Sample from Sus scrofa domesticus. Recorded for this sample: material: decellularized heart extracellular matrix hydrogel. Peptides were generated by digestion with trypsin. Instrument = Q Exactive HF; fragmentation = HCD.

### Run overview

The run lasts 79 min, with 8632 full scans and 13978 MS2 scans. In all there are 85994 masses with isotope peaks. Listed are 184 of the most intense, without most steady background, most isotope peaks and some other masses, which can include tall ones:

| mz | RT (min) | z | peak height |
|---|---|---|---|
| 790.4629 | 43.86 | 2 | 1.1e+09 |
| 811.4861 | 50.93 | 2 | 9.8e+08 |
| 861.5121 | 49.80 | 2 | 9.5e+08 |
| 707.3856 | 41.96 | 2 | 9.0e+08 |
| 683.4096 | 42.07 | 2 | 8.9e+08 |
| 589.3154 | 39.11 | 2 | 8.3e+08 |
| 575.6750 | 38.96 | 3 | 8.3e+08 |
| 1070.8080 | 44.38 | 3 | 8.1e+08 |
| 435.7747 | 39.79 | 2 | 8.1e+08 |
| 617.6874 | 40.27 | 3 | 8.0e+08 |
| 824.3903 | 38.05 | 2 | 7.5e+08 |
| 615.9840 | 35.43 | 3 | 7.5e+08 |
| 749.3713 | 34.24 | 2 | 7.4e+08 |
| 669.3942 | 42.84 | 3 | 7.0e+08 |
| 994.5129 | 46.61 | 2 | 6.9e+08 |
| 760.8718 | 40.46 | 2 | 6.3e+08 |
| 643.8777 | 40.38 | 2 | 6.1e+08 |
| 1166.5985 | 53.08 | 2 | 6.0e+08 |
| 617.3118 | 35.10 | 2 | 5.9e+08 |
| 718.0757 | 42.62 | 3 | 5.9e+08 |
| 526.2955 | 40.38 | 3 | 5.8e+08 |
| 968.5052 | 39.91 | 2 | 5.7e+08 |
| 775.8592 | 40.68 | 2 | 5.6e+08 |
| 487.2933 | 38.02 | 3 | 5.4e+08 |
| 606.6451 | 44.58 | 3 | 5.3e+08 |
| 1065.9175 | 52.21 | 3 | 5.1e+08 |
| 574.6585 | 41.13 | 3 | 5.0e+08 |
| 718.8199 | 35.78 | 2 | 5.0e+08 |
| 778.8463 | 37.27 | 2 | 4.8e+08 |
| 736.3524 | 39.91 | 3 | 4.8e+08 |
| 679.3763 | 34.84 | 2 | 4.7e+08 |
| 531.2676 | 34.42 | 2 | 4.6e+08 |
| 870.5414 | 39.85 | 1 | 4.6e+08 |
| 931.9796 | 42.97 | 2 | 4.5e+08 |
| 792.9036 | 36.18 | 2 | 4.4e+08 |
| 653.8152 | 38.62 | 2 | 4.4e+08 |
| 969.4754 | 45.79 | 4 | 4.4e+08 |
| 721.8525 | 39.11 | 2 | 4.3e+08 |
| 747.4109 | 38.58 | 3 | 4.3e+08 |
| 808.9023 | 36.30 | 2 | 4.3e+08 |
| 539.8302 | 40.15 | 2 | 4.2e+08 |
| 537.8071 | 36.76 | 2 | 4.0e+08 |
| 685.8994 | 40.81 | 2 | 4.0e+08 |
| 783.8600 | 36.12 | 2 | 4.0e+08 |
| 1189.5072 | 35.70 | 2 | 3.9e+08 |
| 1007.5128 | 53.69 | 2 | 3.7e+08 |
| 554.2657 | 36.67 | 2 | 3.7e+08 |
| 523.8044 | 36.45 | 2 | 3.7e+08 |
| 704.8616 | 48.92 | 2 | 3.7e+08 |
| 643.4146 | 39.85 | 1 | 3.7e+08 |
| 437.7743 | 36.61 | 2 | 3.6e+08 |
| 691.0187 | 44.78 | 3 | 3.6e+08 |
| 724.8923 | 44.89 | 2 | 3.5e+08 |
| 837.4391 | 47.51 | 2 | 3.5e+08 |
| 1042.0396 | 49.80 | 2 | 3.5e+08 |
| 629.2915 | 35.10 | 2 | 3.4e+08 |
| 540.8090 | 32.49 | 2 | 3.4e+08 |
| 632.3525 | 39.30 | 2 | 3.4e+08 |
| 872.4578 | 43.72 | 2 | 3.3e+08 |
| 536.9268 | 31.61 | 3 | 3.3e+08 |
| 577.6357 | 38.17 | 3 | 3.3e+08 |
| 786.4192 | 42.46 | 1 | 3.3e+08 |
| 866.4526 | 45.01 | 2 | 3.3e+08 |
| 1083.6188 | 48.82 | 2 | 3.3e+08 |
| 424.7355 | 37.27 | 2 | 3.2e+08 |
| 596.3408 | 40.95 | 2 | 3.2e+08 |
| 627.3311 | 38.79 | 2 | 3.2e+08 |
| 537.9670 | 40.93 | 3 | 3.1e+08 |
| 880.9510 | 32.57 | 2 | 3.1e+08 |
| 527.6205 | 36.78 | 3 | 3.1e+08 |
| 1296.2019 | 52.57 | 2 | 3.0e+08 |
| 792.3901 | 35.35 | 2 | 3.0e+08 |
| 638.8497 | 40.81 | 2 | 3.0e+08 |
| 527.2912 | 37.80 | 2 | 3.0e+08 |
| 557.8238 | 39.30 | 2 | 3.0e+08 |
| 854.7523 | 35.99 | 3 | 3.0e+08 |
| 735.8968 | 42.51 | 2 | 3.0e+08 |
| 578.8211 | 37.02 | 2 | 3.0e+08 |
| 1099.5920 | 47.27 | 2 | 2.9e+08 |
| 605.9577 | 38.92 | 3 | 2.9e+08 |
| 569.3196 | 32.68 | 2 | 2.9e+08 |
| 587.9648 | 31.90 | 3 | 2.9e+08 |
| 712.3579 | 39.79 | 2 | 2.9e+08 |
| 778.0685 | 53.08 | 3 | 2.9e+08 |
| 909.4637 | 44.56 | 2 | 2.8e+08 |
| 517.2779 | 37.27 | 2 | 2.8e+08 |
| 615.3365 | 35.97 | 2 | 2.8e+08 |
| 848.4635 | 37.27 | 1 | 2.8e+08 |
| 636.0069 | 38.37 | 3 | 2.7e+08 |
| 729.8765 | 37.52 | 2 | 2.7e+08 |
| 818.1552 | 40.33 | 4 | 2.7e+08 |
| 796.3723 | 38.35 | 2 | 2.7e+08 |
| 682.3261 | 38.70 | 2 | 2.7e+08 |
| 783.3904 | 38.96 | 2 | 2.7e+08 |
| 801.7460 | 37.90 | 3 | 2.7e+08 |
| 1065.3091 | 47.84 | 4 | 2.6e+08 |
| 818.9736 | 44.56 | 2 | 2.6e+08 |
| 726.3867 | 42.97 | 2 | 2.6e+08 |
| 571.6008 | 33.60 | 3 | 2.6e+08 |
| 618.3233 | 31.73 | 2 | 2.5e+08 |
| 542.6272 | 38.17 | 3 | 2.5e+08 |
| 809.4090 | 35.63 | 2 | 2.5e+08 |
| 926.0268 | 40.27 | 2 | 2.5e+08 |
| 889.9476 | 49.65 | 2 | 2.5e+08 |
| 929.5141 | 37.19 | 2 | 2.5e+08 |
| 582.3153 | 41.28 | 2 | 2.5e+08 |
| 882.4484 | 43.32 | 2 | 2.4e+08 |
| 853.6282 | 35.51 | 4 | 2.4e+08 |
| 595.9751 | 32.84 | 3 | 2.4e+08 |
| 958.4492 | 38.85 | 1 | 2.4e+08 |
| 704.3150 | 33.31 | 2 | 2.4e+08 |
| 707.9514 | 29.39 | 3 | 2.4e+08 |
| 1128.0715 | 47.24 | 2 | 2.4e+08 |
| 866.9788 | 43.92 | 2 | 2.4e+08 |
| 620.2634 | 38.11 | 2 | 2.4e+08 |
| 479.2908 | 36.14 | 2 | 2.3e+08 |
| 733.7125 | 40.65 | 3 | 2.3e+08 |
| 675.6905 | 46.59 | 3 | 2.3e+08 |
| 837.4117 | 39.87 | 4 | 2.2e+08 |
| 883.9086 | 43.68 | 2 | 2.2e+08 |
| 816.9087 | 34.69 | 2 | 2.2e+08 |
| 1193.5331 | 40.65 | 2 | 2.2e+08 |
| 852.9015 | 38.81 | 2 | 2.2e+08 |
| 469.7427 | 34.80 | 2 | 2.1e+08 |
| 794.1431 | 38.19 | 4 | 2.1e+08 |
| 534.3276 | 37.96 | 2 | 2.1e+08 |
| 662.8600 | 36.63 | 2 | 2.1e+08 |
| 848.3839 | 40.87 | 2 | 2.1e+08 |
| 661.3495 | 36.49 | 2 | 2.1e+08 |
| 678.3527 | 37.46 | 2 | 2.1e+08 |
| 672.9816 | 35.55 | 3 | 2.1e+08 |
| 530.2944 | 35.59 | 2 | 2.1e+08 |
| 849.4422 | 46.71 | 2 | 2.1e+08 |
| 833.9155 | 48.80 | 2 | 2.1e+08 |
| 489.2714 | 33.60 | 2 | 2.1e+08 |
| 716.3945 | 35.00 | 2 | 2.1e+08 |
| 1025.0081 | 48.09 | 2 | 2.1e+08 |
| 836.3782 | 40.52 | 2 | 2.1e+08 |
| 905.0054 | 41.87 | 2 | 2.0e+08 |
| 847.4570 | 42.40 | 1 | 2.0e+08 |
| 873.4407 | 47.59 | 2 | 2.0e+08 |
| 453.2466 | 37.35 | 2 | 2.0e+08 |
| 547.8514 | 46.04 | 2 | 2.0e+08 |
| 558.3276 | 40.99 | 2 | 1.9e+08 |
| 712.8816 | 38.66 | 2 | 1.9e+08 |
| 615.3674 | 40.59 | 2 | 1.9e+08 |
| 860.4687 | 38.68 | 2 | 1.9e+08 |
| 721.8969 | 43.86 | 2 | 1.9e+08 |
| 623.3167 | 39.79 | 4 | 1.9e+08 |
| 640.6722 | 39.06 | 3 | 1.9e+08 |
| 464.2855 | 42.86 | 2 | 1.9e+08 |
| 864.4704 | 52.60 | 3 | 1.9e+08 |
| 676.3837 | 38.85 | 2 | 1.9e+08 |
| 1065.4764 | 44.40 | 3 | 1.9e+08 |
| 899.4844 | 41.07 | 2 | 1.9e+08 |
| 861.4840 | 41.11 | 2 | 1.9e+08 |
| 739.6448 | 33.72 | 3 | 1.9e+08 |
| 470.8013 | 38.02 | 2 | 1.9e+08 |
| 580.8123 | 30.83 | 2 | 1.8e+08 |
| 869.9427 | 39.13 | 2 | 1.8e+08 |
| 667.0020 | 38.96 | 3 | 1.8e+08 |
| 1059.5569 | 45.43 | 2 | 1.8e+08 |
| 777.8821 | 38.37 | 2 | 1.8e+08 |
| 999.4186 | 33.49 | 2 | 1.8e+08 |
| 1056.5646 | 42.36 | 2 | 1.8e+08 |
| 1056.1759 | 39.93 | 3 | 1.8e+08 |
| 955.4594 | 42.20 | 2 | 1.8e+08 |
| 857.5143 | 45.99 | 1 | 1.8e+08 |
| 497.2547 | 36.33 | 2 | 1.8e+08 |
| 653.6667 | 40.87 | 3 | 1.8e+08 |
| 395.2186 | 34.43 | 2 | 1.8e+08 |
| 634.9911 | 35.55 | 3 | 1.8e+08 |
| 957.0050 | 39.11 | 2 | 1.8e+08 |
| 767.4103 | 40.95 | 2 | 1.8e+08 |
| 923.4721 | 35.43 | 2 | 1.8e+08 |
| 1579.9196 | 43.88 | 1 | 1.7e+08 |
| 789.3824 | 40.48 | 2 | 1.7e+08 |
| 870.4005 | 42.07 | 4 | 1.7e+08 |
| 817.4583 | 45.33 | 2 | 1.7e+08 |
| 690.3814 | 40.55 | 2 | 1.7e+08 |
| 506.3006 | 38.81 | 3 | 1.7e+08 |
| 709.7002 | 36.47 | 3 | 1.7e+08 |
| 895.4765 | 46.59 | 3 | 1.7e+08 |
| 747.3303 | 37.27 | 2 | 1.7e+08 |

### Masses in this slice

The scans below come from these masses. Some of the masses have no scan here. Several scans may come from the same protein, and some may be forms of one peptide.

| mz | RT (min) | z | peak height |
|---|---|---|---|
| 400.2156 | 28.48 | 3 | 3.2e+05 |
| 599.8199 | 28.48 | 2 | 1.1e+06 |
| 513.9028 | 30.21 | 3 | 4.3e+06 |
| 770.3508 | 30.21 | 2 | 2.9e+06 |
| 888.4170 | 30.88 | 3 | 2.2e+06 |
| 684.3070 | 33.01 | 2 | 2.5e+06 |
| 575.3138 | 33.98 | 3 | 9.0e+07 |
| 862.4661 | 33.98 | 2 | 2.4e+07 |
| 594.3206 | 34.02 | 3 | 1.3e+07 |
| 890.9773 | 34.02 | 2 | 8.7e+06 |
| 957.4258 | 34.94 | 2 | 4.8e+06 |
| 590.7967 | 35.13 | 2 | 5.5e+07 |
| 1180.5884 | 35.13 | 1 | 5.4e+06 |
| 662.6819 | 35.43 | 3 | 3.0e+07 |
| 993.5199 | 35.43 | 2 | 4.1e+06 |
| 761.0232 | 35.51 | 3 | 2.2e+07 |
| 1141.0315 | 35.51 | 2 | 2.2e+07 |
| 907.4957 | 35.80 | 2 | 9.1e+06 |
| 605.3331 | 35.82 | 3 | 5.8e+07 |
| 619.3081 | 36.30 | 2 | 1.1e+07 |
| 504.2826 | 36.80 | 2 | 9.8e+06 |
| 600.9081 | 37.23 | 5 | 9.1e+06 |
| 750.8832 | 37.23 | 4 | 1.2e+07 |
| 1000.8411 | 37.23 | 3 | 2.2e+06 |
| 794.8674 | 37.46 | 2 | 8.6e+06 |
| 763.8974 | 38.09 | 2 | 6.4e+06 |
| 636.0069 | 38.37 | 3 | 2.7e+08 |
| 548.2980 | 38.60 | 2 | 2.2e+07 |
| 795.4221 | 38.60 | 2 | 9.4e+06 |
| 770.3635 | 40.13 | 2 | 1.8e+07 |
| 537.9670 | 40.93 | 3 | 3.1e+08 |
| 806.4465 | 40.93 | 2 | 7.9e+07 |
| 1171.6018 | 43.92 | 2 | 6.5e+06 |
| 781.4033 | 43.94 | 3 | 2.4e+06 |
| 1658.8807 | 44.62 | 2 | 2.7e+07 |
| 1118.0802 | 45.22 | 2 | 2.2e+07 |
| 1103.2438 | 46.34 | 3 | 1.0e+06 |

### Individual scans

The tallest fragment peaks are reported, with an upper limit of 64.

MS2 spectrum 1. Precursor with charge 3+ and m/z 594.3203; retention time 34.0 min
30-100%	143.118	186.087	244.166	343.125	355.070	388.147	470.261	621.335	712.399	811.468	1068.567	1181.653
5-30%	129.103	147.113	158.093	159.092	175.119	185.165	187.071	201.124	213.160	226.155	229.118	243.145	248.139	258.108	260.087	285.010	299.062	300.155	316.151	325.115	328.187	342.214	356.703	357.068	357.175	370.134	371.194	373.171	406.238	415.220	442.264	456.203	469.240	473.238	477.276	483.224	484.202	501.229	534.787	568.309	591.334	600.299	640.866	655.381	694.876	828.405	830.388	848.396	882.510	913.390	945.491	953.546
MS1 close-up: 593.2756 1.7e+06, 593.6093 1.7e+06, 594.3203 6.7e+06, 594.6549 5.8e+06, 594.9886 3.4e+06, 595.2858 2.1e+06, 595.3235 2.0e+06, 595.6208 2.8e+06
Explained peaks:
129.10 → y1-H2O
147.11 → y1
158.09 → a2
185.17 → LV-CO internal
186.09 → b2
187.07 → DA internal
201.12 → DL-CO internal
213.16 → LV internal
226.16 → y2-H2O
229.12 → DL internal
243.15 → GGK internal
244.17 → y2
258.11 → DAA internal
260.09 → GSD internal
300.16 → LDA internal
316.15 → SDL internal
328.19 → y6^2
342.21 → VGGK internal
356.70 → y7^2
357.18 → DAAV internal
370.13 → b4-H2O
371.19 → LDAA internal
373.17 → GSDL internal
388.15 → b4
406.24 → y8^2
415.22 → SDLV internal
470.26 → y4
473.24 → a5
477.28 → y10^2
483.22 → b5-H2O
501.23 → b5
534.79 → y11^2
591.33 → y12^2
600.30 → b6
640.87 → y13^2
655.38 → y6
712.40 → y7
811.47 → y8
828.41 → b8
882.51 → y9
953.55 → y10
1068.57 → y11
1181.65 → y12
Possible identities: {"(cam)-AGSDLVLDAAVGGKPEPK": "favoured, 65%"}
From: Titin (A0A8D0P1X1), if the peptide is right

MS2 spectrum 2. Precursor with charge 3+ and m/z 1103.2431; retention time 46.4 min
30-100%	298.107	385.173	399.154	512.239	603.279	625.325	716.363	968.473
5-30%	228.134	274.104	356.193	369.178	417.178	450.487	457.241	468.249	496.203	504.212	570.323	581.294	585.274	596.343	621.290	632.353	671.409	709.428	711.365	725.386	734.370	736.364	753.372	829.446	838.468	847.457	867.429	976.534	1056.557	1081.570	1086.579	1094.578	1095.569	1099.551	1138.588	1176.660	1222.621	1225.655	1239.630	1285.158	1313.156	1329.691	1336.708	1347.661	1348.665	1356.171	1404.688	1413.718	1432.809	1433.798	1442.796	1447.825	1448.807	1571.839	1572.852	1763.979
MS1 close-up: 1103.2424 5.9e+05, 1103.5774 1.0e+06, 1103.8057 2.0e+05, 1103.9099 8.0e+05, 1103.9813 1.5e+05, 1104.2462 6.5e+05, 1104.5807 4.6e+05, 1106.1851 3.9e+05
Explained peaks:
298.11 → y2
356.19 → NQL internal
385.17 → PTAD internal
399.15 → y3
417.18 → b4-H2O
457.24 → ITNQ internal
468.25 → EPQI internal
504.21 → b5-H2O
512.24 → y4
603.28 → b6-H2O
621.29 → b6
625.33 → y5
716.36 → b7-H2O
734.37 → b7
736.36 → y6-NH3
753.37 → y6
829.45 → b8-H2O
847.46 → b8
867.43 → y7
968.47 → y8
1081.57 → y9
1086.58 → b10-H2O
1138.59 → y10
1222.62 → y11-NH3
1239.63 → y11
1329.69 → b12
1442.80 → b13
1571.84 → b14
1572.85 → b14 13C
Possible identities: {"EAFSSVIIKEPQIEPTADLTGITNQLITC(triox)K": "probable, 90%"}
From: Titin (A0A8D0P1X1)

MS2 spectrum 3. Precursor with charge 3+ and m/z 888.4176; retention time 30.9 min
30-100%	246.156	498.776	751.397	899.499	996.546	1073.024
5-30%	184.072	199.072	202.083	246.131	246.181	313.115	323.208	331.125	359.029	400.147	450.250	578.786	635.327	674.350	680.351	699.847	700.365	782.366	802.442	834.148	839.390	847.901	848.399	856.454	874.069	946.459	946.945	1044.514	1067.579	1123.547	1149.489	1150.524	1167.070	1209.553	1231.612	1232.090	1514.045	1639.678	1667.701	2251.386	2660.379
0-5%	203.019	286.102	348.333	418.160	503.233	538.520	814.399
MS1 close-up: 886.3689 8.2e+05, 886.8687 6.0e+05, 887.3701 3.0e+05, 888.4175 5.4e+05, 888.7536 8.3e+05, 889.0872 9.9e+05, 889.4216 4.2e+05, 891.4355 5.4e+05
Explained peaks:
184.07 → b2-H2O
202.08 → b2
246.16 → y2
313.12 → b3-H2O
323.21 → PPK internal
331.13 → b3
400.15 → b4-H2O
418.16 → b4
450.25 → y8^2
498.78 → y9^2
674.35 → y6
680.35 → y12^2
802.44 → y7
899.50 → y8
946.46 → y16^2
996.55 → y9
1044.51 → y18^2
1067.58 → y10
1073.02 → y19^2
1123.55 → y20^2
1167.07 → y21^2
1209.55 → b22^2
1667.70 → b15
Possible identities: {"(cam)-GSESTGPVTC(cam)RDEYAPPKAELDAR": "favoured, 75%"}
From: Titin (A0A8D0P1X1), if the peptide is right

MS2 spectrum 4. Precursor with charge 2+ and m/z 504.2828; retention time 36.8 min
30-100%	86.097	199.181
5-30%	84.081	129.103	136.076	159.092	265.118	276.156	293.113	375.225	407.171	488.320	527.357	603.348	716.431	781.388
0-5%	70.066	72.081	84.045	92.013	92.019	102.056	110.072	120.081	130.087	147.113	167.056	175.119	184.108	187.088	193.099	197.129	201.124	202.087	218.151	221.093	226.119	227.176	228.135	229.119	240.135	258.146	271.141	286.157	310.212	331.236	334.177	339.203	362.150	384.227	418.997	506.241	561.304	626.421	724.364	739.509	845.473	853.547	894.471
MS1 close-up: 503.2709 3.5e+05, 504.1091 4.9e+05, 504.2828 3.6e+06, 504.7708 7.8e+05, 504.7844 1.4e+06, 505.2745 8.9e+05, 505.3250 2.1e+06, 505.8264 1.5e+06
Explained peaks:
72.08 → immonium V
84.05 → immonium E-H2O
84.08 → immonium K-NH3
86.10 → immonium L/I
102.06 → immonium E
129.10 → y1-H2O
130.09 → y1-NH3
136.08 → immonium Y
147.11 → y1
159.09 → immonium W
193.10 → GY-CO internal
199.18 → a2
201.12 → VE-CO internal
221.09 → GY internal
227.18 → b2
229.12 → VE internal
258.15 → y2-H2O
276.16 → y2
286.16 → WV internal
334.18 → IGY internal
375.23 → y3
407.17 → GYW internal
506.24 → GYWV internal
561.30 → y4
724.36 → y5
781.39 → y6
894.47 → y7
Possible identities: {"IIGYWVEK": "secure, 99%"}
From: Titin (A0A8D0P1X1)

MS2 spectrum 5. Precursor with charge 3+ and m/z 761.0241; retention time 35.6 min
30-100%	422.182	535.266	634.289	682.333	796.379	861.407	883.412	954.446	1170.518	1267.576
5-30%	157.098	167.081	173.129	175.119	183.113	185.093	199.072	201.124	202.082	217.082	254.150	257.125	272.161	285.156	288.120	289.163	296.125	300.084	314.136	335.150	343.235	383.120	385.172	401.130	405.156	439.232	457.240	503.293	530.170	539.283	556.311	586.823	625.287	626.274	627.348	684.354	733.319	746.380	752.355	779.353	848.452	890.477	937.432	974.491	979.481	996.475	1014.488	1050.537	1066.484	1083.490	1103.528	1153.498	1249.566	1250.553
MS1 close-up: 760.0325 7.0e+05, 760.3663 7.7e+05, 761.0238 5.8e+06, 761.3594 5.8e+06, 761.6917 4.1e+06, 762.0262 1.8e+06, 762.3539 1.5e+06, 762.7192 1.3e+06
Explained peaks:
157.10 → PS-CO internal
167.08 → PS-H2O internal
173.13 → a2
175.12 → y1
183.11 → b2-H2O
185.09 → PS internal
199.07 → SE-H2O internal
201.12 → b2
202.08 → NS internal
217.08 → SE internal
254.15 → b3-H2O
257.13 → NAA internal
272.16 → b3
285.16 → AVN internal
288.12 → SEA internal
296.13 → SEP-H2O internal
314.14 → SEP internal
335.15 → y2
385.17 → PSEA internal
405.16 → y3-NH3
422.18 → y3
535.27 → y4
539.28 → b6-NH3
556.31 → b6
625.29 → y11-H2O^2
627.35 → b7
634.29 → y11^2
682.33 → y5
733.32 → y13-H2O^2
779.35 → y6-NH3
796.38 → y6
883.41 → y7
954.45 → y8
996.48 → b11-H2O
1014.49 → b11
1083.49 → y9
1153.50 → y10-NH3
1170.52 → y10
1249.57 → y11-H2O
1250.55 → y11-NH3
1267.58 → y11
Possible identities: {"VTAVNAAGNSEPSEASNFISC(cam)R": "secure, 99%"}
From: Titin (A0A8D0P1X1)

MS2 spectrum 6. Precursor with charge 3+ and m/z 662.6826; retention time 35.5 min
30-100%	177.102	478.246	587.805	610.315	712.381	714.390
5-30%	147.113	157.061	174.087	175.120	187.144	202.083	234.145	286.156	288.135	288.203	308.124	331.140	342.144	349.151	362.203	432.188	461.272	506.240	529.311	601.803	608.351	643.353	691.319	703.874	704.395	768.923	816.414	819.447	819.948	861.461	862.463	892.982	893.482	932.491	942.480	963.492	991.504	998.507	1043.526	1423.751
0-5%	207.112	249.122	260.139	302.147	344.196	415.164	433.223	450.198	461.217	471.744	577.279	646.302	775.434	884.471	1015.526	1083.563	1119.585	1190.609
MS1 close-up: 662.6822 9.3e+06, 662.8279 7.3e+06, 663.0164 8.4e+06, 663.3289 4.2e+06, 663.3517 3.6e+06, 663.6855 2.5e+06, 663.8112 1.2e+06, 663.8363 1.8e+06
Explained peaks:
147.11 → y1
174.09 → a2
202.08 → b2
234.15 → y2
331.14 → b3-H2O
344.20 → y4-H2O
349.15 → b3
362.20 → y4
432.19 → b4-H2O
450.20 → b4
461.27 → y5
608.35 → PSRPGI internal
703.87 → y14-NH3^2
712.38 → y14^2
768.92 → y15^2
816.41 → y8
819.45 → y16^2
819.95 → y16^2 13C
884.47 → y17-NH3^2
892.98 → y17^2
893.48 → y17^2 13C
1083.56 → y11
1423.75 → y14
Possible identities: {"NSFTIPSRPGIPEEVGASK": "secure, 99%"}
From: Titin (A0A8D0P1X1)

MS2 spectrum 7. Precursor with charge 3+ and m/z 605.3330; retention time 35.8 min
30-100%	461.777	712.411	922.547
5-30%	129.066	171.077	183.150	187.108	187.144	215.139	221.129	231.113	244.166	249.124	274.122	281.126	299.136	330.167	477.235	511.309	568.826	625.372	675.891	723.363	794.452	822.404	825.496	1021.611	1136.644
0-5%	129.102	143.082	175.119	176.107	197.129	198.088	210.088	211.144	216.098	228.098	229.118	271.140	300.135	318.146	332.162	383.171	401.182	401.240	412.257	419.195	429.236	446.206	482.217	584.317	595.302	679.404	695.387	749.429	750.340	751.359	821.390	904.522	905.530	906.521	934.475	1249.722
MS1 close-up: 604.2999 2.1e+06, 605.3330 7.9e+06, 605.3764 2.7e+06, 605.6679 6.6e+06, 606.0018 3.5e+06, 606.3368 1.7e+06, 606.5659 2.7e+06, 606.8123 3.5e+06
Explained peaks:
129.07 → b2
129.10 → y1-H2O
183.15 → PI-CO internal
187.14 → TI-CO internal
197.13 → VP internal
198.09 → b3-H2O
211.14 → PI internal
215.14 → TI internal
216.10 → b3
221.13 → TF-CO internal
229.12 → ID internal
231.11 → TF-H2O internal
244.17 → y2
249.12 → TF internal
299.14 → b4-H2O
330.17 → TID internal
412.26 → y4
429.24 → TIDV internal
446.21 → b5-H2O
461.78 → y9^2
477.24 → FTID internal
511.31 → y10^2
568.83 → y11^2
625.37 → y6
675.89 → y13^2
695.39 → y7-NH3
712.41 → y7
749.43 → y14^2
825.50 → y8
905.53 → y9-NH3
922.55 → y9
1021.61 → y10
1136.64 → y11
1249.72 → y12
Possible identities: {"AGSTFTIDVPISGRPAPK": "secure, 99%"}
From: Titin (A0A8D0P1X1)

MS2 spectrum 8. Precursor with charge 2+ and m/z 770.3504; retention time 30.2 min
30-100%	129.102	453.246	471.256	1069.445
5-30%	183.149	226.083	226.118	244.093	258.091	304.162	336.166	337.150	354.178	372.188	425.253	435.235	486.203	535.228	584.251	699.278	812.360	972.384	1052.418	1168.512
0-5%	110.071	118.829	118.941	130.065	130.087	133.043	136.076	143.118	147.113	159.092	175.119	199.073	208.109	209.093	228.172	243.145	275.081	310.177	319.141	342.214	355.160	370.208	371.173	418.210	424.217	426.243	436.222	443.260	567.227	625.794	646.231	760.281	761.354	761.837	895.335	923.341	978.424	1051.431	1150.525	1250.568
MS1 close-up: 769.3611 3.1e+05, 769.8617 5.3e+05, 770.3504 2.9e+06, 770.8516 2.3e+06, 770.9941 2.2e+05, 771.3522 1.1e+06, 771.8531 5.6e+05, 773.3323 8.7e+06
Explained peaks:
129.10 → y1-H2O
130.09 → y1-NH3
133.04 → immonium C(cam)
136.08 → immonium Y
147.11 → y1
226.08 → b2-H2O
228.17 → KV internal
243.15 → NK internal
244.09 → b2
258.09 → PC(cam) internal
275.08 → C(cam)N internal
310.18 → y2
342.21 → NKV internal
354.18 → b3-H2O
355.16 → b3-NH3
371.17 → PC(cam)L internal
372.19 → b3
424.22 → y3
443.26 → a4
453.25 → b4-H2O
471.26 → b4
486.20 → PC(cam)LD internal
535.23 → y8^2
567.23 → y4-NH3
584.25 → y4
646.23 → PC(cam)LDC(cam) internal
699.28 → y5
760.28 → PC(cam)LDC(cam)N internal
761.84 → p-NH3^2
812.36 → y6
972.38 → y7
1051.43 → y8-H2O
1052.42 → y8-NH3
1069.45 → y8
1168.51 → y9
Possible identities: {"ENKVPC(cam)LDC(cam)NYK": "secure, 99%"}
From: Titin (A0A8D0P1X1)

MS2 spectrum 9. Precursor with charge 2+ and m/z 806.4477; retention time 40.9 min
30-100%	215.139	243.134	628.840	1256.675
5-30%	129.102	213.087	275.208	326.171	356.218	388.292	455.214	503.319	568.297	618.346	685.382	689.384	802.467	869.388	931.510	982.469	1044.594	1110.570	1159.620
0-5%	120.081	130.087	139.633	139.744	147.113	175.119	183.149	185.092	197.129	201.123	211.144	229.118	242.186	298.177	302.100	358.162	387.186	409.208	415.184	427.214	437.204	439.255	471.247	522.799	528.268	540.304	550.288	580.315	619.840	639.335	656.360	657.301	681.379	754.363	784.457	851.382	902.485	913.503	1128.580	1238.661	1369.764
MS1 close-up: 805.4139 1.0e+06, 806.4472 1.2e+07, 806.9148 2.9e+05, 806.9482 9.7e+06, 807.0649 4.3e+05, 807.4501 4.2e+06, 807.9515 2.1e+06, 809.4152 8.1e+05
Explained peaks:
129.10 → y1-H2O
130.09 → y1-NH3
147.11 → y1
183.15 → IP-CO internal
185.09 → PD-CO internal
201.12 → DL-CO internal
211.14 → IP internal
213.09 → PD internal
215.14 → a2
229.12 → DL internal
242.19 → LK internal
243.13 → b2
275.21 → y2
302.10 → ADD internal
326.17 → IPD internal
356.22 → b3
358.16 → DLE internal
388.29 → y3
415.18 → LADD internal
439.26 → IPDL internal
455.21 → EIPD internal
471.25 → DLEL internal
503.32 → y4
522.80 → y9^2
540.30 → a5
550.29 → b5-H2O
568.30 → b5
580.32 → y10^2
618.35 → y5
619.84 → y11-H2O^2
628.84 → y11^2
639.34 → PDLELA internal
681.38 → b6
685.38 → y12^2
689.38 → y6
784.46 → y7-H2O
802.47 → y7
913.50 → y8-H2O
931.51 → y8
1044.59 → y9
1159.62 → y10
1238.66 → y11-H2O
1256.68 → y11
1369.76 → y12
Possible identities: {"LEIPDLELADDLKK": "secure, 99%"}
From: Titin (A0A8D0P1X1)

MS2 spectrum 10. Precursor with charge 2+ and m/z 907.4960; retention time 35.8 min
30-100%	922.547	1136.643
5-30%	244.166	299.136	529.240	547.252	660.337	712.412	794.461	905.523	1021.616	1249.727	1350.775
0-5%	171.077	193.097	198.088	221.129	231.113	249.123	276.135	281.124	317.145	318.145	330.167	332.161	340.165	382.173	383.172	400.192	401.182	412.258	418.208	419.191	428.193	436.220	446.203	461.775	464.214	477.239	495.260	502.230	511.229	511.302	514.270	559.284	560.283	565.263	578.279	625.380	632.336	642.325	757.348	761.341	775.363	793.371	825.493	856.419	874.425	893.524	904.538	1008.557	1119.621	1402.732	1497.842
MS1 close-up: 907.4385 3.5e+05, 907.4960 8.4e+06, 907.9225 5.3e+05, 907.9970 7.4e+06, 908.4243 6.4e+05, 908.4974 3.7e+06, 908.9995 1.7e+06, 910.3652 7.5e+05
The same neutral mass as scan 7, at another charge and at about the same time. Recurring here: scan 7's y6, y7, y8, y9, y9^2, y10, y11 and y12.
Explained peaks:
198.09 → b3-H2O
221.13 → TF-CO internal
231.11 → TF-H2O internal
244.17 → y2
249.12 → TF internal
299.14 → b4-H2O
317.15 → b4
330.17 → TID internal
412.26 → y4
436.22 → a5
446.20 → b5-H2O
461.78 → y9^2
464.21 → b5
511.30 → PISGR internal
547.25 → b6-H2O
565.26 → b6
625.38 → y6
660.34 → b7-H2O
712.41 → y7
775.36 → b8-H2O
793.37 → b8
825.49 → y8
874.43 → b9-H2O
904.54 → y9-H2O
905.52 → y9-NH3
922.55 → y9
1021.62 → y10
1119.62 → y11-NH3
1136.64 → y11
1249.73 → y12
1350.78 → y13
1402.73 → b14
1497.84 → y14
Possible identities: {"AGSTFTIDVPISGRPAPK": "secure, 99%"}
From: Titin (A0A8D0P1X1)

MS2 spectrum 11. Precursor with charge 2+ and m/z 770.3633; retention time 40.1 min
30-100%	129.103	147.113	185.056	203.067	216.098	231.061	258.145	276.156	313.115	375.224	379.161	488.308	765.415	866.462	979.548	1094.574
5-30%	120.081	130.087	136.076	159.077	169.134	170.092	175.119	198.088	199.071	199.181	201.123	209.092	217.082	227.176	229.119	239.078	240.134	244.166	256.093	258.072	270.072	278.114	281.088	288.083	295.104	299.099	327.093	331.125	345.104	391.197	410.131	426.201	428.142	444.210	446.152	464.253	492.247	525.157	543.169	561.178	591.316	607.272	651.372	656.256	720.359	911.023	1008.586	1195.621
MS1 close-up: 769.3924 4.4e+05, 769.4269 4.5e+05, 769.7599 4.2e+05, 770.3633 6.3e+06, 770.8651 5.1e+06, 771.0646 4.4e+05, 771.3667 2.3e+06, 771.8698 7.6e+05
Explained peaks:
129.10 → y1-H2O
130.09 → y1-NH3
136.08 → immonium Y
147.11 → y1
159.08 → GT internal
198.09 → TN-H2O internal
199.07 → TD-H2O internal
201.12 → DI-CO internal
203.07 → a2
216.10 → TN internal
217.08 → TD internal
229.12 → DI internal
231.06 → b2
258.15 → y2-H2O
270.07 → b3-H2O
276.16 → y2
278.11 → NY internal
288.08 → b3
327.09 → b4-H2O
331.13 → DGGT internal
345.10 → b4
375.22 → y3
379.16 → TNY internal
391.20 → NYI internal
428.14 → b5-H2O
444.21 → DITN internal
446.15 → b5
488.31 → y4
492.25 → ITNY internal
543.17 → b6-H2O
561.18 → b6
651.37 → y5
656.26 → b7-H2O
765.42 → y6
866.46 → y7
979.55 → y8
1094.57 → y9
1195.62 → y10
Possible identities: {"DDGGTDITNYIVEK": "secure, 99%"}
From: Titin (A0A8D0P1X1)

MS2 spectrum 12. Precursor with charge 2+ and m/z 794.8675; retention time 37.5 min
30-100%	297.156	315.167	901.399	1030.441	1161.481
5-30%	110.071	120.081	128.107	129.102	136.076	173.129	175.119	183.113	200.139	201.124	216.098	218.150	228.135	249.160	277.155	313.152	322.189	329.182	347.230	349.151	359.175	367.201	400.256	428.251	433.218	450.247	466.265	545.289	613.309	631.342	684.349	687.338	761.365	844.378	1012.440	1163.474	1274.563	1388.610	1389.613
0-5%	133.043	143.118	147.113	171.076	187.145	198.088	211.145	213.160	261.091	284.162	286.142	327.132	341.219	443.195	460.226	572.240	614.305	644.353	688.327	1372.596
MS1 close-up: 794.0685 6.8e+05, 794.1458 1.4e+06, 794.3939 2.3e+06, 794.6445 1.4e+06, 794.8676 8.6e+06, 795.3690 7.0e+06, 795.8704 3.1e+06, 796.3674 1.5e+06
Explained peaks:
120.08 → immonium F
133.04 → immonium C(cam)
136.08 → immonium Y
173.13 → a2
175.12 → y1
183.11 → b2-H2O
198.09 → TN-H2O internal
200.14 → NL-CO internal
201.12 → b2
216.10 → TN internal
228.14 → NL internal
261.09 → ME internal
297.16 → b3-H2O
315.17 → b3
322.19 → y2
329.18 → TNL internal
359.18 → NLM internal
400.26 → a4
428.25 → b4
433.22 → y3-NH3
450.25 → y3
460.23 → TNLM internal
572.24 → y9-H2O^2
613.31 → y4
684.35 → y5
688.33 → b6
844.38 → y6
901.40 → y7
1012.44 → y8-H2O
1030.44 → y8
1161.48 → y9
1274.56 → y10
1388.61 → y11
1389.61 → y11 13C
Possible identities: {"VTNLMEGC(cam)AYQFR": "secure, 99%"}
From: Titin (A0A8D0P1X1)

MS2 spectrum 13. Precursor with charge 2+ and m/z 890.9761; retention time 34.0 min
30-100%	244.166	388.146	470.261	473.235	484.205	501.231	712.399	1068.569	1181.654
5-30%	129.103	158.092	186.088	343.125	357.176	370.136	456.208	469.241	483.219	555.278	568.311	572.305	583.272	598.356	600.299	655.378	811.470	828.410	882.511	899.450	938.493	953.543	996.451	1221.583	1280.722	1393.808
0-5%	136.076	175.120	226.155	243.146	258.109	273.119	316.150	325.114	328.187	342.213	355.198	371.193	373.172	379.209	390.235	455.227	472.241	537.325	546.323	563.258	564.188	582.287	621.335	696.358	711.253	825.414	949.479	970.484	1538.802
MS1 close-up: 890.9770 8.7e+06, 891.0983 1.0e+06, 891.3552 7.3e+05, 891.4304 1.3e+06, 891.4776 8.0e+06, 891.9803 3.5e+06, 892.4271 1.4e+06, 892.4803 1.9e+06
Explained peaks:
129.10 → y1-H2O
158.09 → a2
186.09 → b2
226.16 → y2-H2O
243.15 → GGK internal
244.17 → y2
258.11 → DAA internal
273.12 → b3
316.15 → SDL internal
328.19 → DLV internal
342.21 → VGGK internal
355.20 → y3-H2O
357.18 → DAAV internal
370.14 → b4-H2O
371.19 → LDAA internal
373.17 → GSDL internal
388.15 → b4
470.26 → y4
473.24 → a5
483.22 → b5-H2O
501.23 → b5
572.31 → a6
582.29 → b6-H2O
598.36 → y5
600.30 → b6
655.38 → y6
696.36 → b15-NH3^2
712.40 → y7
811.47 → y8
828.41 → b8
882.51 → y9
899.45 → b9
953.54 → y10
970.48 → b10
1068.57 → y11
1181.65 → y12
1280.72 → y13
1393.81 → y14
Possible identities: {"(cam)-AGSDLVLDAAVGGKPEPK": "uncertain, 40%"}
From: Titin (A0A8D0P1X1), if the peptide is right

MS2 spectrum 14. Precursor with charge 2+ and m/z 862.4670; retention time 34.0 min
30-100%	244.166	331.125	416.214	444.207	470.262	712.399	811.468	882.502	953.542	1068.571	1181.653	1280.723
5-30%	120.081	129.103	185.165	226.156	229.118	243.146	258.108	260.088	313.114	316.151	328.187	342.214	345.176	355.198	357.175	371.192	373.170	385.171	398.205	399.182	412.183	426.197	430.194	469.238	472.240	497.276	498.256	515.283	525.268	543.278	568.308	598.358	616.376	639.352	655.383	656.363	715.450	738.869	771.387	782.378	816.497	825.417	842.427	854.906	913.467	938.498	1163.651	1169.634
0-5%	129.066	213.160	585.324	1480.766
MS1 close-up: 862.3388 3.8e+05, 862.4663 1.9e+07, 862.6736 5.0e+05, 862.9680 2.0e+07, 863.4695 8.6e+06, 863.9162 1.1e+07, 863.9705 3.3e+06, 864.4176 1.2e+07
Explained peaks:
129.07 → b2
129.10 → y1-H2O
185.17 → LV-CO internal
213.16 → LV internal
226.16 → y2-H2O
229.12 → DL internal
243.15 → GGK internal
244.17 → y2
258.11 → DAA internal
260.09 → GSD internal
313.11 → b4-H2O
316.15 → SDL internal
328.19 → DLV internal
331.13 → b4
342.21 → VGGK internal
355.20 → y3-H2O
357.18 → DAAV internal
371.19 → LDAA internal
373.17 → GSDL internal
416.21 → a5
426.20 → b5-H2O
444.21 → b5
470.26 → y4
515.28 → a6
525.27 → b6-H2O
543.28 → b6
598.36 → y5
655.38 → y6
656.36 → b7
712.40 → y7
771.39 → b8
811.47 → y8
842.43 → b9
882.50 → y9
913.47 → b10
953.54 → y10
1068.57 → y11
1163.65 → y12-H2O
1181.65 → y12
1280.72 → y13
1480.77 → b16
Possible identities: {"AGSDLVLDAAVGGKPEPK": "secure, 99%"}
From: Titin (A0A8D0P1X1)

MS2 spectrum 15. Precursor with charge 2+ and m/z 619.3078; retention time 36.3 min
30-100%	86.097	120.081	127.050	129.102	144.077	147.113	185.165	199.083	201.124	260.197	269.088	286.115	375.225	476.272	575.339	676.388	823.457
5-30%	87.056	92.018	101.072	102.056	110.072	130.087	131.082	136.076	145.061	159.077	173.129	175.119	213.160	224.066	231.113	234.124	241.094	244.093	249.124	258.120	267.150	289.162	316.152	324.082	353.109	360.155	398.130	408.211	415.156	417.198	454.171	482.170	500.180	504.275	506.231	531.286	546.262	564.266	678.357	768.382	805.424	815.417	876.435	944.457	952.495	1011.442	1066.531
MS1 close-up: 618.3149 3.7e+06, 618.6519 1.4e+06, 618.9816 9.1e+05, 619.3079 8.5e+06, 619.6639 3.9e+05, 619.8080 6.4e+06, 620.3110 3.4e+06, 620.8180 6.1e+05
Explained peaks:
86.10 → immonium L/I
87.06 → immonium N
102.06 → immonium E
120.08 → immonium F
129.10 → y1-H2O
130.09 → y1-NH3
144.08 → a1
147.11 → y1
173.13 → TV-CO internal
201.12 → TV internal
231.11 → FT-H2O internal
244.09 → NE internal
249.12 → FT internal
258.12 → a2
260.20 → y2
269.09 → b2-NH3
286.12 → b2
316.15 → VTD internal
375.23 → y3
398.13 → b3-NH3
415.16 → b3
417.20 → TVTD internal
476.27 → y4
575.34 → y5
676.39 → y6
823.46 → y7
952.50 → y8
Possible identities: {"(cam)-NNEFTVTDLK": "favoured, 65%"}
From: Titin (A0A8D0P1X1), if the peptide is right

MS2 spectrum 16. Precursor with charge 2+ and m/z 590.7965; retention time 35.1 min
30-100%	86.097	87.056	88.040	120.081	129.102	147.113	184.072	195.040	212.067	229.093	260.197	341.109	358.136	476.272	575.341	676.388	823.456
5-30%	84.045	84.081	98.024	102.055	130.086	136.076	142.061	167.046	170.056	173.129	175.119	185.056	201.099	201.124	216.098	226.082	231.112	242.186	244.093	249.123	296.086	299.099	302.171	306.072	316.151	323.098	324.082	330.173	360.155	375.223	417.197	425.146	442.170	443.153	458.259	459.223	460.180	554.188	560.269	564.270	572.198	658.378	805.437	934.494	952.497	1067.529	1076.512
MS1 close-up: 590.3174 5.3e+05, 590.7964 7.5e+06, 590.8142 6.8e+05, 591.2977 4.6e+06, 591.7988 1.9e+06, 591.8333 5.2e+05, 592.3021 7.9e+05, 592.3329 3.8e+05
Explained peaks:
84.05 → immonium E-H2O
84.08 → immonium K-NH3
86.10 → immonium L/I
87.06 → a1
88.04 → immonium D
102.06 → immonium E
120.08 → immonium F
129.10 → y1-H2O
130.09 → y1-NH3
147.11 → y1
173.13 → TV-CO internal
201.10 → a2
201.12 → TV internal
212.07 → b2-NH3
216.10 → NE-CO internal
226.08 → NE-H2O internal
229.09 → b2
231.11 → FT-H2O internal
242.19 → y2-H2O
244.09 → NE internal
249.12 → FT internal
260.20 → y2
302.17 → TVT internal
316.15 → VTD internal
341.11 → b3-NH3
358.14 → b3
375.22 → y3
417.20 → TVTD internal
458.26 → y4-H2O
476.27 → y4
575.34 → y5
658.38 → y6-H2O
676.39 → y6
823.46 → y7
934.49 → y8-H2O
952.50 → y8
Possible identities: {"NNEFTVTDLK": "secure, 99%"}
From: Titin (A0A8D0P1X1)

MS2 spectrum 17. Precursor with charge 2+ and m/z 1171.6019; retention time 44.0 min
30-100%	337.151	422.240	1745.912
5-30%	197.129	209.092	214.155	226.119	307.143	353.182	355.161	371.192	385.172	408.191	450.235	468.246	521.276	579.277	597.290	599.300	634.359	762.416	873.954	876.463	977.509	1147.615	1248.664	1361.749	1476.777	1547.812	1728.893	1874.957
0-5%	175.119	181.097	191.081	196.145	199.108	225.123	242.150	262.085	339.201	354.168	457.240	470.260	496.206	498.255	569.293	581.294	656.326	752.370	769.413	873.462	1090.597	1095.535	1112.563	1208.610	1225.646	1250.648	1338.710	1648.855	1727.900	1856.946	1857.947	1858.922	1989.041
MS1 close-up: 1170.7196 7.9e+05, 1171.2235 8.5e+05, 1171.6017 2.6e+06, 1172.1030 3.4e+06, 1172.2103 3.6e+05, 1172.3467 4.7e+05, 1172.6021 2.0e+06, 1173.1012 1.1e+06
Explained peaks:
199.11 → a2
209.09 → b2-H2O
214.16 → QI-CO internal
226.12 → PQ internal
242.15 → QI internal
262.09 → TC(cam) internal
307.14 → y2
337.15 → b3-H2O
339.20 → PQI internal
353.18 → QIE-H2O internal
355.16 → b3
371.19 → QIE internal
385.17 → PTAD internal
408.19 → y3
450.24 → b4-H2O
457.24 → ITNQ internal
468.25 → b4
498.26 → PTADL internal
521.28 → y4
569.29 → a5
579.28 → b5-H2O
597.29 → b5
599.30 → PTADLT internal
634.36 → y5
762.42 → y6
873.46 → y16^2
876.46 → y7
977.51 → y8
1090.60 → y9
1147.62 → y10
1248.66 → y11
1361.75 → y12
1476.78 → y13
1547.81 → y14
1648.86 → y15
1727.90 → y16-H2O
1728.89 → y16-NH3
1745.91 → y16
1856.95 → y17-H2O
1857.95 → y17-H2O 13C
1874.96 → y17
Possible identities: {"EPQIEPTADLTGITNQLITC(cam)K": "secure, 99%"}
From: Titin (A0A8D0P1X1)

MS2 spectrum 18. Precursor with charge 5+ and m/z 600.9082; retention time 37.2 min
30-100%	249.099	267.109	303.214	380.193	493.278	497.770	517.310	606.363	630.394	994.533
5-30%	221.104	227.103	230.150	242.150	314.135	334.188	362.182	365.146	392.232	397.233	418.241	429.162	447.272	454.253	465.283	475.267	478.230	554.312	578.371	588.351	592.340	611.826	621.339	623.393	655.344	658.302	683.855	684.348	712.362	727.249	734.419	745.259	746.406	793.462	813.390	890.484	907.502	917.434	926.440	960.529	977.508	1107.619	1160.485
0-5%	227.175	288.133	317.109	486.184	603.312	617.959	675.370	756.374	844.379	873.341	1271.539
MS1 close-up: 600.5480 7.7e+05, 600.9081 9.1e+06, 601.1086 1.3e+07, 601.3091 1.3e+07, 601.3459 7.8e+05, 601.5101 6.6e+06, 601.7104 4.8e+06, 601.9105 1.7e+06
Explained peaks:
227.10 → PE internal
227.18 → II internal
230.15 → TK internal
242.15 → IQ internal
249.10 → b2-H2O
267.11 → b2
288.13 → WT internal
303.21 → y2
314.14 → PES internal
317.11 → SDGG internal
362.18 → b3-H2O
365.15 → SNY internal
380.19 → b3
397.23 → y6^2
418.24 → y3
429.16 → PESD internal
454.25 → y7^2
465.28 → a4
475.27 → b4-H2O
478.23 → ISNY internal
486.18 → PESDG internal
493.28 → b4
497.77 → y8^2
517.31 → y4
554.31 → y9^2
578.37 → a5
588.35 → b5-H2O
603.31 → y10-NH3^2
606.36 → b5
611.83 → y10^2
617.96 → y17^3
630.39 → y5
655.34 → y11^2
683.86 → y12^2
712.36 → y13^2
734.42 → b6
756.37 → y20^3
793.46 → y6
813.39 → y15^2
907.50 → y7
917.43 → y17-H2O^2
926.44 → y17^2
977.51 → y8-NH3
994.53 → y8
1107.62 → y9
Possible identities: {"EHIIIQWTKPESDGGSDISNYLVDKR": "secure, 99%"}
From: Titin (A0A8D0P1X1)

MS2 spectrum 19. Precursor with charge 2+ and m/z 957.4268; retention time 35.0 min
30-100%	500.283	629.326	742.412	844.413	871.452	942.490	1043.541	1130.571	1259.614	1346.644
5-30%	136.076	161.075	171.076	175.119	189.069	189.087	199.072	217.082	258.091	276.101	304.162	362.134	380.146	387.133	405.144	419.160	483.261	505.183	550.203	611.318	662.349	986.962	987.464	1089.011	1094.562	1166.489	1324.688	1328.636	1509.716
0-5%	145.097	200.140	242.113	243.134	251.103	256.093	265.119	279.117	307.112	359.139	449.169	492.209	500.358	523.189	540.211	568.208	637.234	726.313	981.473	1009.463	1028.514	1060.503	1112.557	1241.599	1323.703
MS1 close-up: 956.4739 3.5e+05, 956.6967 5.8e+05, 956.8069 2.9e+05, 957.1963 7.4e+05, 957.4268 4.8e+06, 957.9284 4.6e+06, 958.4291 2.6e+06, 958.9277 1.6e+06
Explained peaks:
136.08 → immonium Y
161.08 → a2
171.08 → ST-H2O internal
175.12 → y1
189.07 → b2
189.09 → ST internal
199.07 → SE-H2O internal
217.08 → SE internal
243.13 → EI internal
251.10 → YS internal
258.09 → b3-H2O
276.10 → b3
304.16 → y2
362.13 → SEY-H2O internal
380.15 → SEY internal
387.13 → b4-H2O
405.14 → b4
483.26 → y4-NH3
500.28 → y4
540.21 → a5
550.20 → b5-H2O
568.21 → b5
611.32 → y5-H2O
629.33 → y5
637.23 → b6-H2O
742.41 → y6
871.45 → y7
942.49 → y8
1043.54 → y9
1112.56 → y10-H2O
1130.57 → y10
1241.60 → y11-H2O
1259.61 → y11
1328.64 → y12-H2O
1346.64 → y12
1509.72 → y13
Possible identities: {"GMSEYSESTAEIEPVER": "secure, 99%"}
From: Titin (A0A8D0P1X1)

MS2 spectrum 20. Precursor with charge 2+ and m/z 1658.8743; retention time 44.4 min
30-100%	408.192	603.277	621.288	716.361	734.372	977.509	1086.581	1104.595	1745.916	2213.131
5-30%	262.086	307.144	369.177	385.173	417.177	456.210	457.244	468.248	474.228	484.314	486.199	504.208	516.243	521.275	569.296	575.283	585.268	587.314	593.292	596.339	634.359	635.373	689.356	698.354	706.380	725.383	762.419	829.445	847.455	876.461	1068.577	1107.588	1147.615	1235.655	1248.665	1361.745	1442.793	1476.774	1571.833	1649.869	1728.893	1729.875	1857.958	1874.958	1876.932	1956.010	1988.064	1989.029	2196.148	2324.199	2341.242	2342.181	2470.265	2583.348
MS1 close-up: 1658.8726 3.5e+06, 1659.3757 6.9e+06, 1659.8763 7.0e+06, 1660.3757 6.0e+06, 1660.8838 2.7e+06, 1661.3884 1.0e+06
Against scan 2, this peptide measures about 9.03 Da heavier. Recurring here: that scan's b6, b7, b8, b13 and b14. Shifted by that mass: scan 2's y3 to 408.19, y4 to 521.28, y5 to 634.36, y7 to 876.46, y8 to 977.51.
Explained peaks:
262.09 → TC(cam) internal
307.14 → y2
385.17 → PTAD internal
408.19 → y3
417.18 → b4-H2O
457.24 → ITNQ internal
468.25 → EPQI internal
484.31 → IIKE internal
504.21 → b5-H2O
521.28 → y4
593.29 → a6
603.28 → b6-H2O
621.29 → b6
634.36 → y5
706.38 → a7
716.36 → b7-H2O
734.37 → b7
762.42 → y6
829.45 → b8-H2O
847.46 → b8
876.46 → y7
977.51 → y8
1086.58 → b10-H2O
1104.60 → b10
1147.62 → y10
1235.66 → y22^2
1248.67 → y11
1361.75 → y12
1442.79 → b13
1476.77 → y13
1571.83 → b14
1649.87 → p-H2O^2
1728.89 → y16-NH3
1745.92 → y16
1874.96 → y17
1956.01 → b18
2213.13 → y20
2324.20 → y21-H2O
2342.18 → y21
Possible identities: {"EAFSSVIIKEPQIEPTADLTGITNQLITC(cam)K": "secure, 99%"}
From: Titin (A0A8D0P1X1)

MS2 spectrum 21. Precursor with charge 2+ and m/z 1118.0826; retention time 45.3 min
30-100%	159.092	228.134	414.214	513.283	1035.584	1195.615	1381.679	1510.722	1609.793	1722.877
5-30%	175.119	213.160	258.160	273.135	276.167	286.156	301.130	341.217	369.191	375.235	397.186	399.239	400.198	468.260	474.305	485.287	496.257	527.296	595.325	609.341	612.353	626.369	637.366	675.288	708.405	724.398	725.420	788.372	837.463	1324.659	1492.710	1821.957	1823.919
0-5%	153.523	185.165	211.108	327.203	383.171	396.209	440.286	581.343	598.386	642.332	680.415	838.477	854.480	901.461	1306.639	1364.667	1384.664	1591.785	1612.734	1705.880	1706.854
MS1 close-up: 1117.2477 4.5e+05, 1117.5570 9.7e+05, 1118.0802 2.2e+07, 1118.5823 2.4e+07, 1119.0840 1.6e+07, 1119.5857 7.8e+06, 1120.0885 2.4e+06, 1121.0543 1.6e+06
Explained peaks:
159.09 → immonium W
175.12 → y1
185.17 → VI-CO internal
211.11 → b2-NH3
213.16 → VI internal
228.13 → b2
258.16 → WV-CO internal
273.14 → NW-CO internal
276.17 → y2
286.16 → WV internal
301.13 → NW internal
375.24 → y3
397.19 → b3-NH3
399.24 → WVI internal
400.20 → NWV internal
414.21 → b3
474.31 → y4
485.29 → a4
496.26 → b4-NH3
513.28 → b4
609.34 → b5-NH3
626.37 → b5
637.37 → y5
708.41 → b6-NH3
724.40 → y6
854.48 → b7
1035.58 → y9
1195.62 → y10
1306.64 → y11-H2O
1324.66 → y11
1381.68 → y12
1492.71 → y13-H2O
1510.72 → y13
1591.79 → y14-H2O
1609.79 → y14
1722.88 → y15
1821.96 → y16
Possible identities: {"LNWVIVEGEC(cam)PTLSYVVTR": "secure, 98%"}
From: Titin (A0A8D0P1X1)

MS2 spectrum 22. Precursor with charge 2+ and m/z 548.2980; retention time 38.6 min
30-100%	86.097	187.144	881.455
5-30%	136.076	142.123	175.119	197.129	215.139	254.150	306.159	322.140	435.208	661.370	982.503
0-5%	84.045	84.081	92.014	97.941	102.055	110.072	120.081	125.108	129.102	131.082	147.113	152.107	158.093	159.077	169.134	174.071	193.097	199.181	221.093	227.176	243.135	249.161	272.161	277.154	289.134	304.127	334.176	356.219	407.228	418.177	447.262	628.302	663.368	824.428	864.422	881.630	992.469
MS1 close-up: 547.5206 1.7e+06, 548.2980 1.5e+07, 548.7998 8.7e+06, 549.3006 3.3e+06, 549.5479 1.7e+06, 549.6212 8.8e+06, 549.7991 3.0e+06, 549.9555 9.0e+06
Explained peaks:
84.05 → immonium E-H2O
86.10 → immonium L/I
102.06 → immonium E
131.08 → TG-CO internal
136.08 → immonium Y
158.09 → y1-NH3
159.08 → TG internal
175.12 → y1
187.14 → a2
193.10 → GY-CO internal
197.13 → b2-H2O
199.18 → LL-CO internal
215.14 → b2
221.09 → GY internal
227.18 → LL internal
243.14 → LE internal
249.16 → YL-CO internal
254.15 → b3-H2O
272.16 → b3
277.15 → YL internal
289.13 → y2-NH3
304.13 → TGY-H2O internal
306.16 → y2
322.14 → TGY internal
334.18 → GYL internal
356.22 → LLE internal
418.18 → y3-NH3
447.26 → GYLL internal
661.37 → y5
824.43 → y6
864.42 → y7-NH3
881.46 → y7
982.50 → y8
Possible identities: {"ITGYLLEMR": "secure, 99%"}
From: Titin (A0A8D0P1X1)

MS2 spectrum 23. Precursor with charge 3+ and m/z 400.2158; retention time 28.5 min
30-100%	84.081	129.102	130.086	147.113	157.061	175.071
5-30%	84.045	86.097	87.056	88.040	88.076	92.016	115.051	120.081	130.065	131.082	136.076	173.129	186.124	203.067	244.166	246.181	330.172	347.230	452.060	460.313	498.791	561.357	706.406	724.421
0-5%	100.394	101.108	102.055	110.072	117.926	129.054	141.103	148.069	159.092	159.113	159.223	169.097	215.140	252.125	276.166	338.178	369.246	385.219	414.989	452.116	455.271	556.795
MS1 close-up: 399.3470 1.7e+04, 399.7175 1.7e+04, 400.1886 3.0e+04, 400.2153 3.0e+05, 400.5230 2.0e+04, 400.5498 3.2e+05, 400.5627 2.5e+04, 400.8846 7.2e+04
Explained peaks:
84.08 → immonium K-NH3
86.10 → immonium L/I
88.04 → immonium D
101.11 → immonium K
129.10 → y1-H2O
130.09 → y1-NH3
136.08 → immonium Y
147.11 → y1
175.07 → a2
186.12 → GK internal
203.07 → b2
215.14 → TL internal
246.18 → y2
347.23 → y3
455.27 → y8^2
460.31 → y4
498.79 → y9^2
561.36 → y5
706.41 → y6-H2O
724.42 → y6
Possible identities: {"SDSGKYTLTVK": "secure, 99%"}
From: Titin (A0A8D0P1X1)

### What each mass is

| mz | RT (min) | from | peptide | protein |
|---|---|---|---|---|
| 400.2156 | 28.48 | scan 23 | SDSGKYTLTVK | Titin (A0A8D0P1X1) |
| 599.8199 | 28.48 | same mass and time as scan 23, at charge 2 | SDSGKYTLTVK | Titin (A0A8D0P1X1) |
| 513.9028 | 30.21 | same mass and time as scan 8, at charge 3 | ENKVPC(cam)LDC(cam)NYK | Titin (A0A8D0P1X1) |
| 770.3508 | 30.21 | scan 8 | ENKVPC(cam)LDC(cam)NYK | Titin (A0A8D0P1X1) |
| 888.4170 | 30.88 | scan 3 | (cam)-GSESTGPVTC(cam)RDEYAPPKAELDAR (uncertain) | Titin (A0A8D0P1X1), if the peptide is right |
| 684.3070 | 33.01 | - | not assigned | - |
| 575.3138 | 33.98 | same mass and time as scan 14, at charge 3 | AGSDLVLDAAVGGKPEPK | Titin (A0A8D0P1X1) |
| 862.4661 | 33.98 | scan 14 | AGSDLVLDAAVGGKPEPK | Titin (A0A8D0P1X1) |
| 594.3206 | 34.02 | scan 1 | (cam)-AGSDLVLDAAVGGKPEPK (uncertain) | Titin (A0A8D0P1X1), if the peptide is right |
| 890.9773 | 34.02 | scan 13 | (cam)-AGSDLVLDAAVGGKPEPK (only a guess) | Titin (A0A8D0P1X1), if the peptide is right |
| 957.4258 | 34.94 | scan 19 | GMSEYSESTAEIEPVER | Titin (A0A8D0P1X1) |
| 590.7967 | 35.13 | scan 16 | NNEFTVTDLK | Titin (A0A8D0P1X1) |
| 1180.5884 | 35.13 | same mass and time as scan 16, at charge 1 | NNEFTVTDLK | Titin (A0A8D0P1X1) |
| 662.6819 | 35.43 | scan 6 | NSFTIPSRPGIPEEVGASK | Titin (A0A8D0P1X1) |
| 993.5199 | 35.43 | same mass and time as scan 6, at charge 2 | NSFTIPSRPGIPEEVGASK | Titin (A0A8D0P1X1) |
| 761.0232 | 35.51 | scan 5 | VTAVNAAGNSEPSEASNFISC(cam)R | Titin (A0A8D0P1X1) |
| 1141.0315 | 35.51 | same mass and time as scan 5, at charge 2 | VTAVNAAGNSEPSEASNFISC(cam)R | Titin (A0A8D0P1X1) |
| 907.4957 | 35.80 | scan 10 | AGSTFTIDVPISGRPAPK | Titin (A0A8D0P1X1) |
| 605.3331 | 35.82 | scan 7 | AGSTFTIDVPISGRPAPK | Titin (A0A8D0P1X1) |
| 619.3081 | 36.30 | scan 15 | (cam)-NNEFTVTDLK (uncertain) | Titin (A0A8D0P1X1), if the peptide is right |
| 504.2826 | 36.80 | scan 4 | IIGYWVEK | Titin (A0A8D0P1X1) |
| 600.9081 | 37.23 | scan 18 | EHIIIQWTKPESDGGSDISNYLVDKR | Titin (A0A8D0P1X1) |
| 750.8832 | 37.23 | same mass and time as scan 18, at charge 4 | EHIIIQWTKPESDGGSDISNYLVDKR | Titin (A0A8D0P1X1) |
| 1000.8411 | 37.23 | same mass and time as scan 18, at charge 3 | EHIIIQWTKPESDGGSDISNYLVDKR | Titin (A0A8D0P1X1) |
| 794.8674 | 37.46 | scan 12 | VTNLMEGC(cam)AYQFR | Titin (A0A8D0P1X1) |
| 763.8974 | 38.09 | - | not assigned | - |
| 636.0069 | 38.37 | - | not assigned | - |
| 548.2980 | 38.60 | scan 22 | ITGYLLEMR | Titin (A0A8D0P1X1) |
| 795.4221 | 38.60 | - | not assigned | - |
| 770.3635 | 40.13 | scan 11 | DDGGTDITNYIVEK | Titin (A0A8D0P1X1) |
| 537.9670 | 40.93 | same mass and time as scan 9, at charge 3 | LEIPDLELADDLKK | Titin (A0A8D0P1X1) |
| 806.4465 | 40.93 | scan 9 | LEIPDLELADDLKK | Titin (A0A8D0P1X1) |
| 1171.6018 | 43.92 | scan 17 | EPQIEPTADLTGITNQLITC(cam)K | Titin (A0A8D0P1X1) |
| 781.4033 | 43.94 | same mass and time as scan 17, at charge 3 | EPQIEPTADLTGITNQLITC(cam)K | Titin (A0A8D0P1X1) |
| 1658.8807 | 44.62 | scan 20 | EAFSSVIIKEPQIEPTADLTGITNQLITC(cam)K | Titin (A0A8D0P1X1) |
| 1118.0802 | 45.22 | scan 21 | LNWVIVEGEC(cam)PTLSYVVTR | Titin (A0A8D0P1X1) |
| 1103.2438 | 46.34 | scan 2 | EAFSSVIIKEPQIEPTADLTGITNQLITC(triox)K | Titin (A0A8D0P1X1) |

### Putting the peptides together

- Scans 2, 4, 5, 6, 7, 8, 9, 10, 11, 12, 14, 16, 17, 18, 19, 20, 21, 22 and 23: 17 peptides of Titin (A0A8D0P1X1). These scans cover residues 22185-22193, 22239-22286, 22375-22388, 22480-22487, 22498-22509, 22669-22686, 22721-22731, 22793-22811, 22843-22887, 22910-22944, 23007-23016 and 23032-23062 of its 27034 residues. Scans 1, 3, 13 and 15 may belong here too.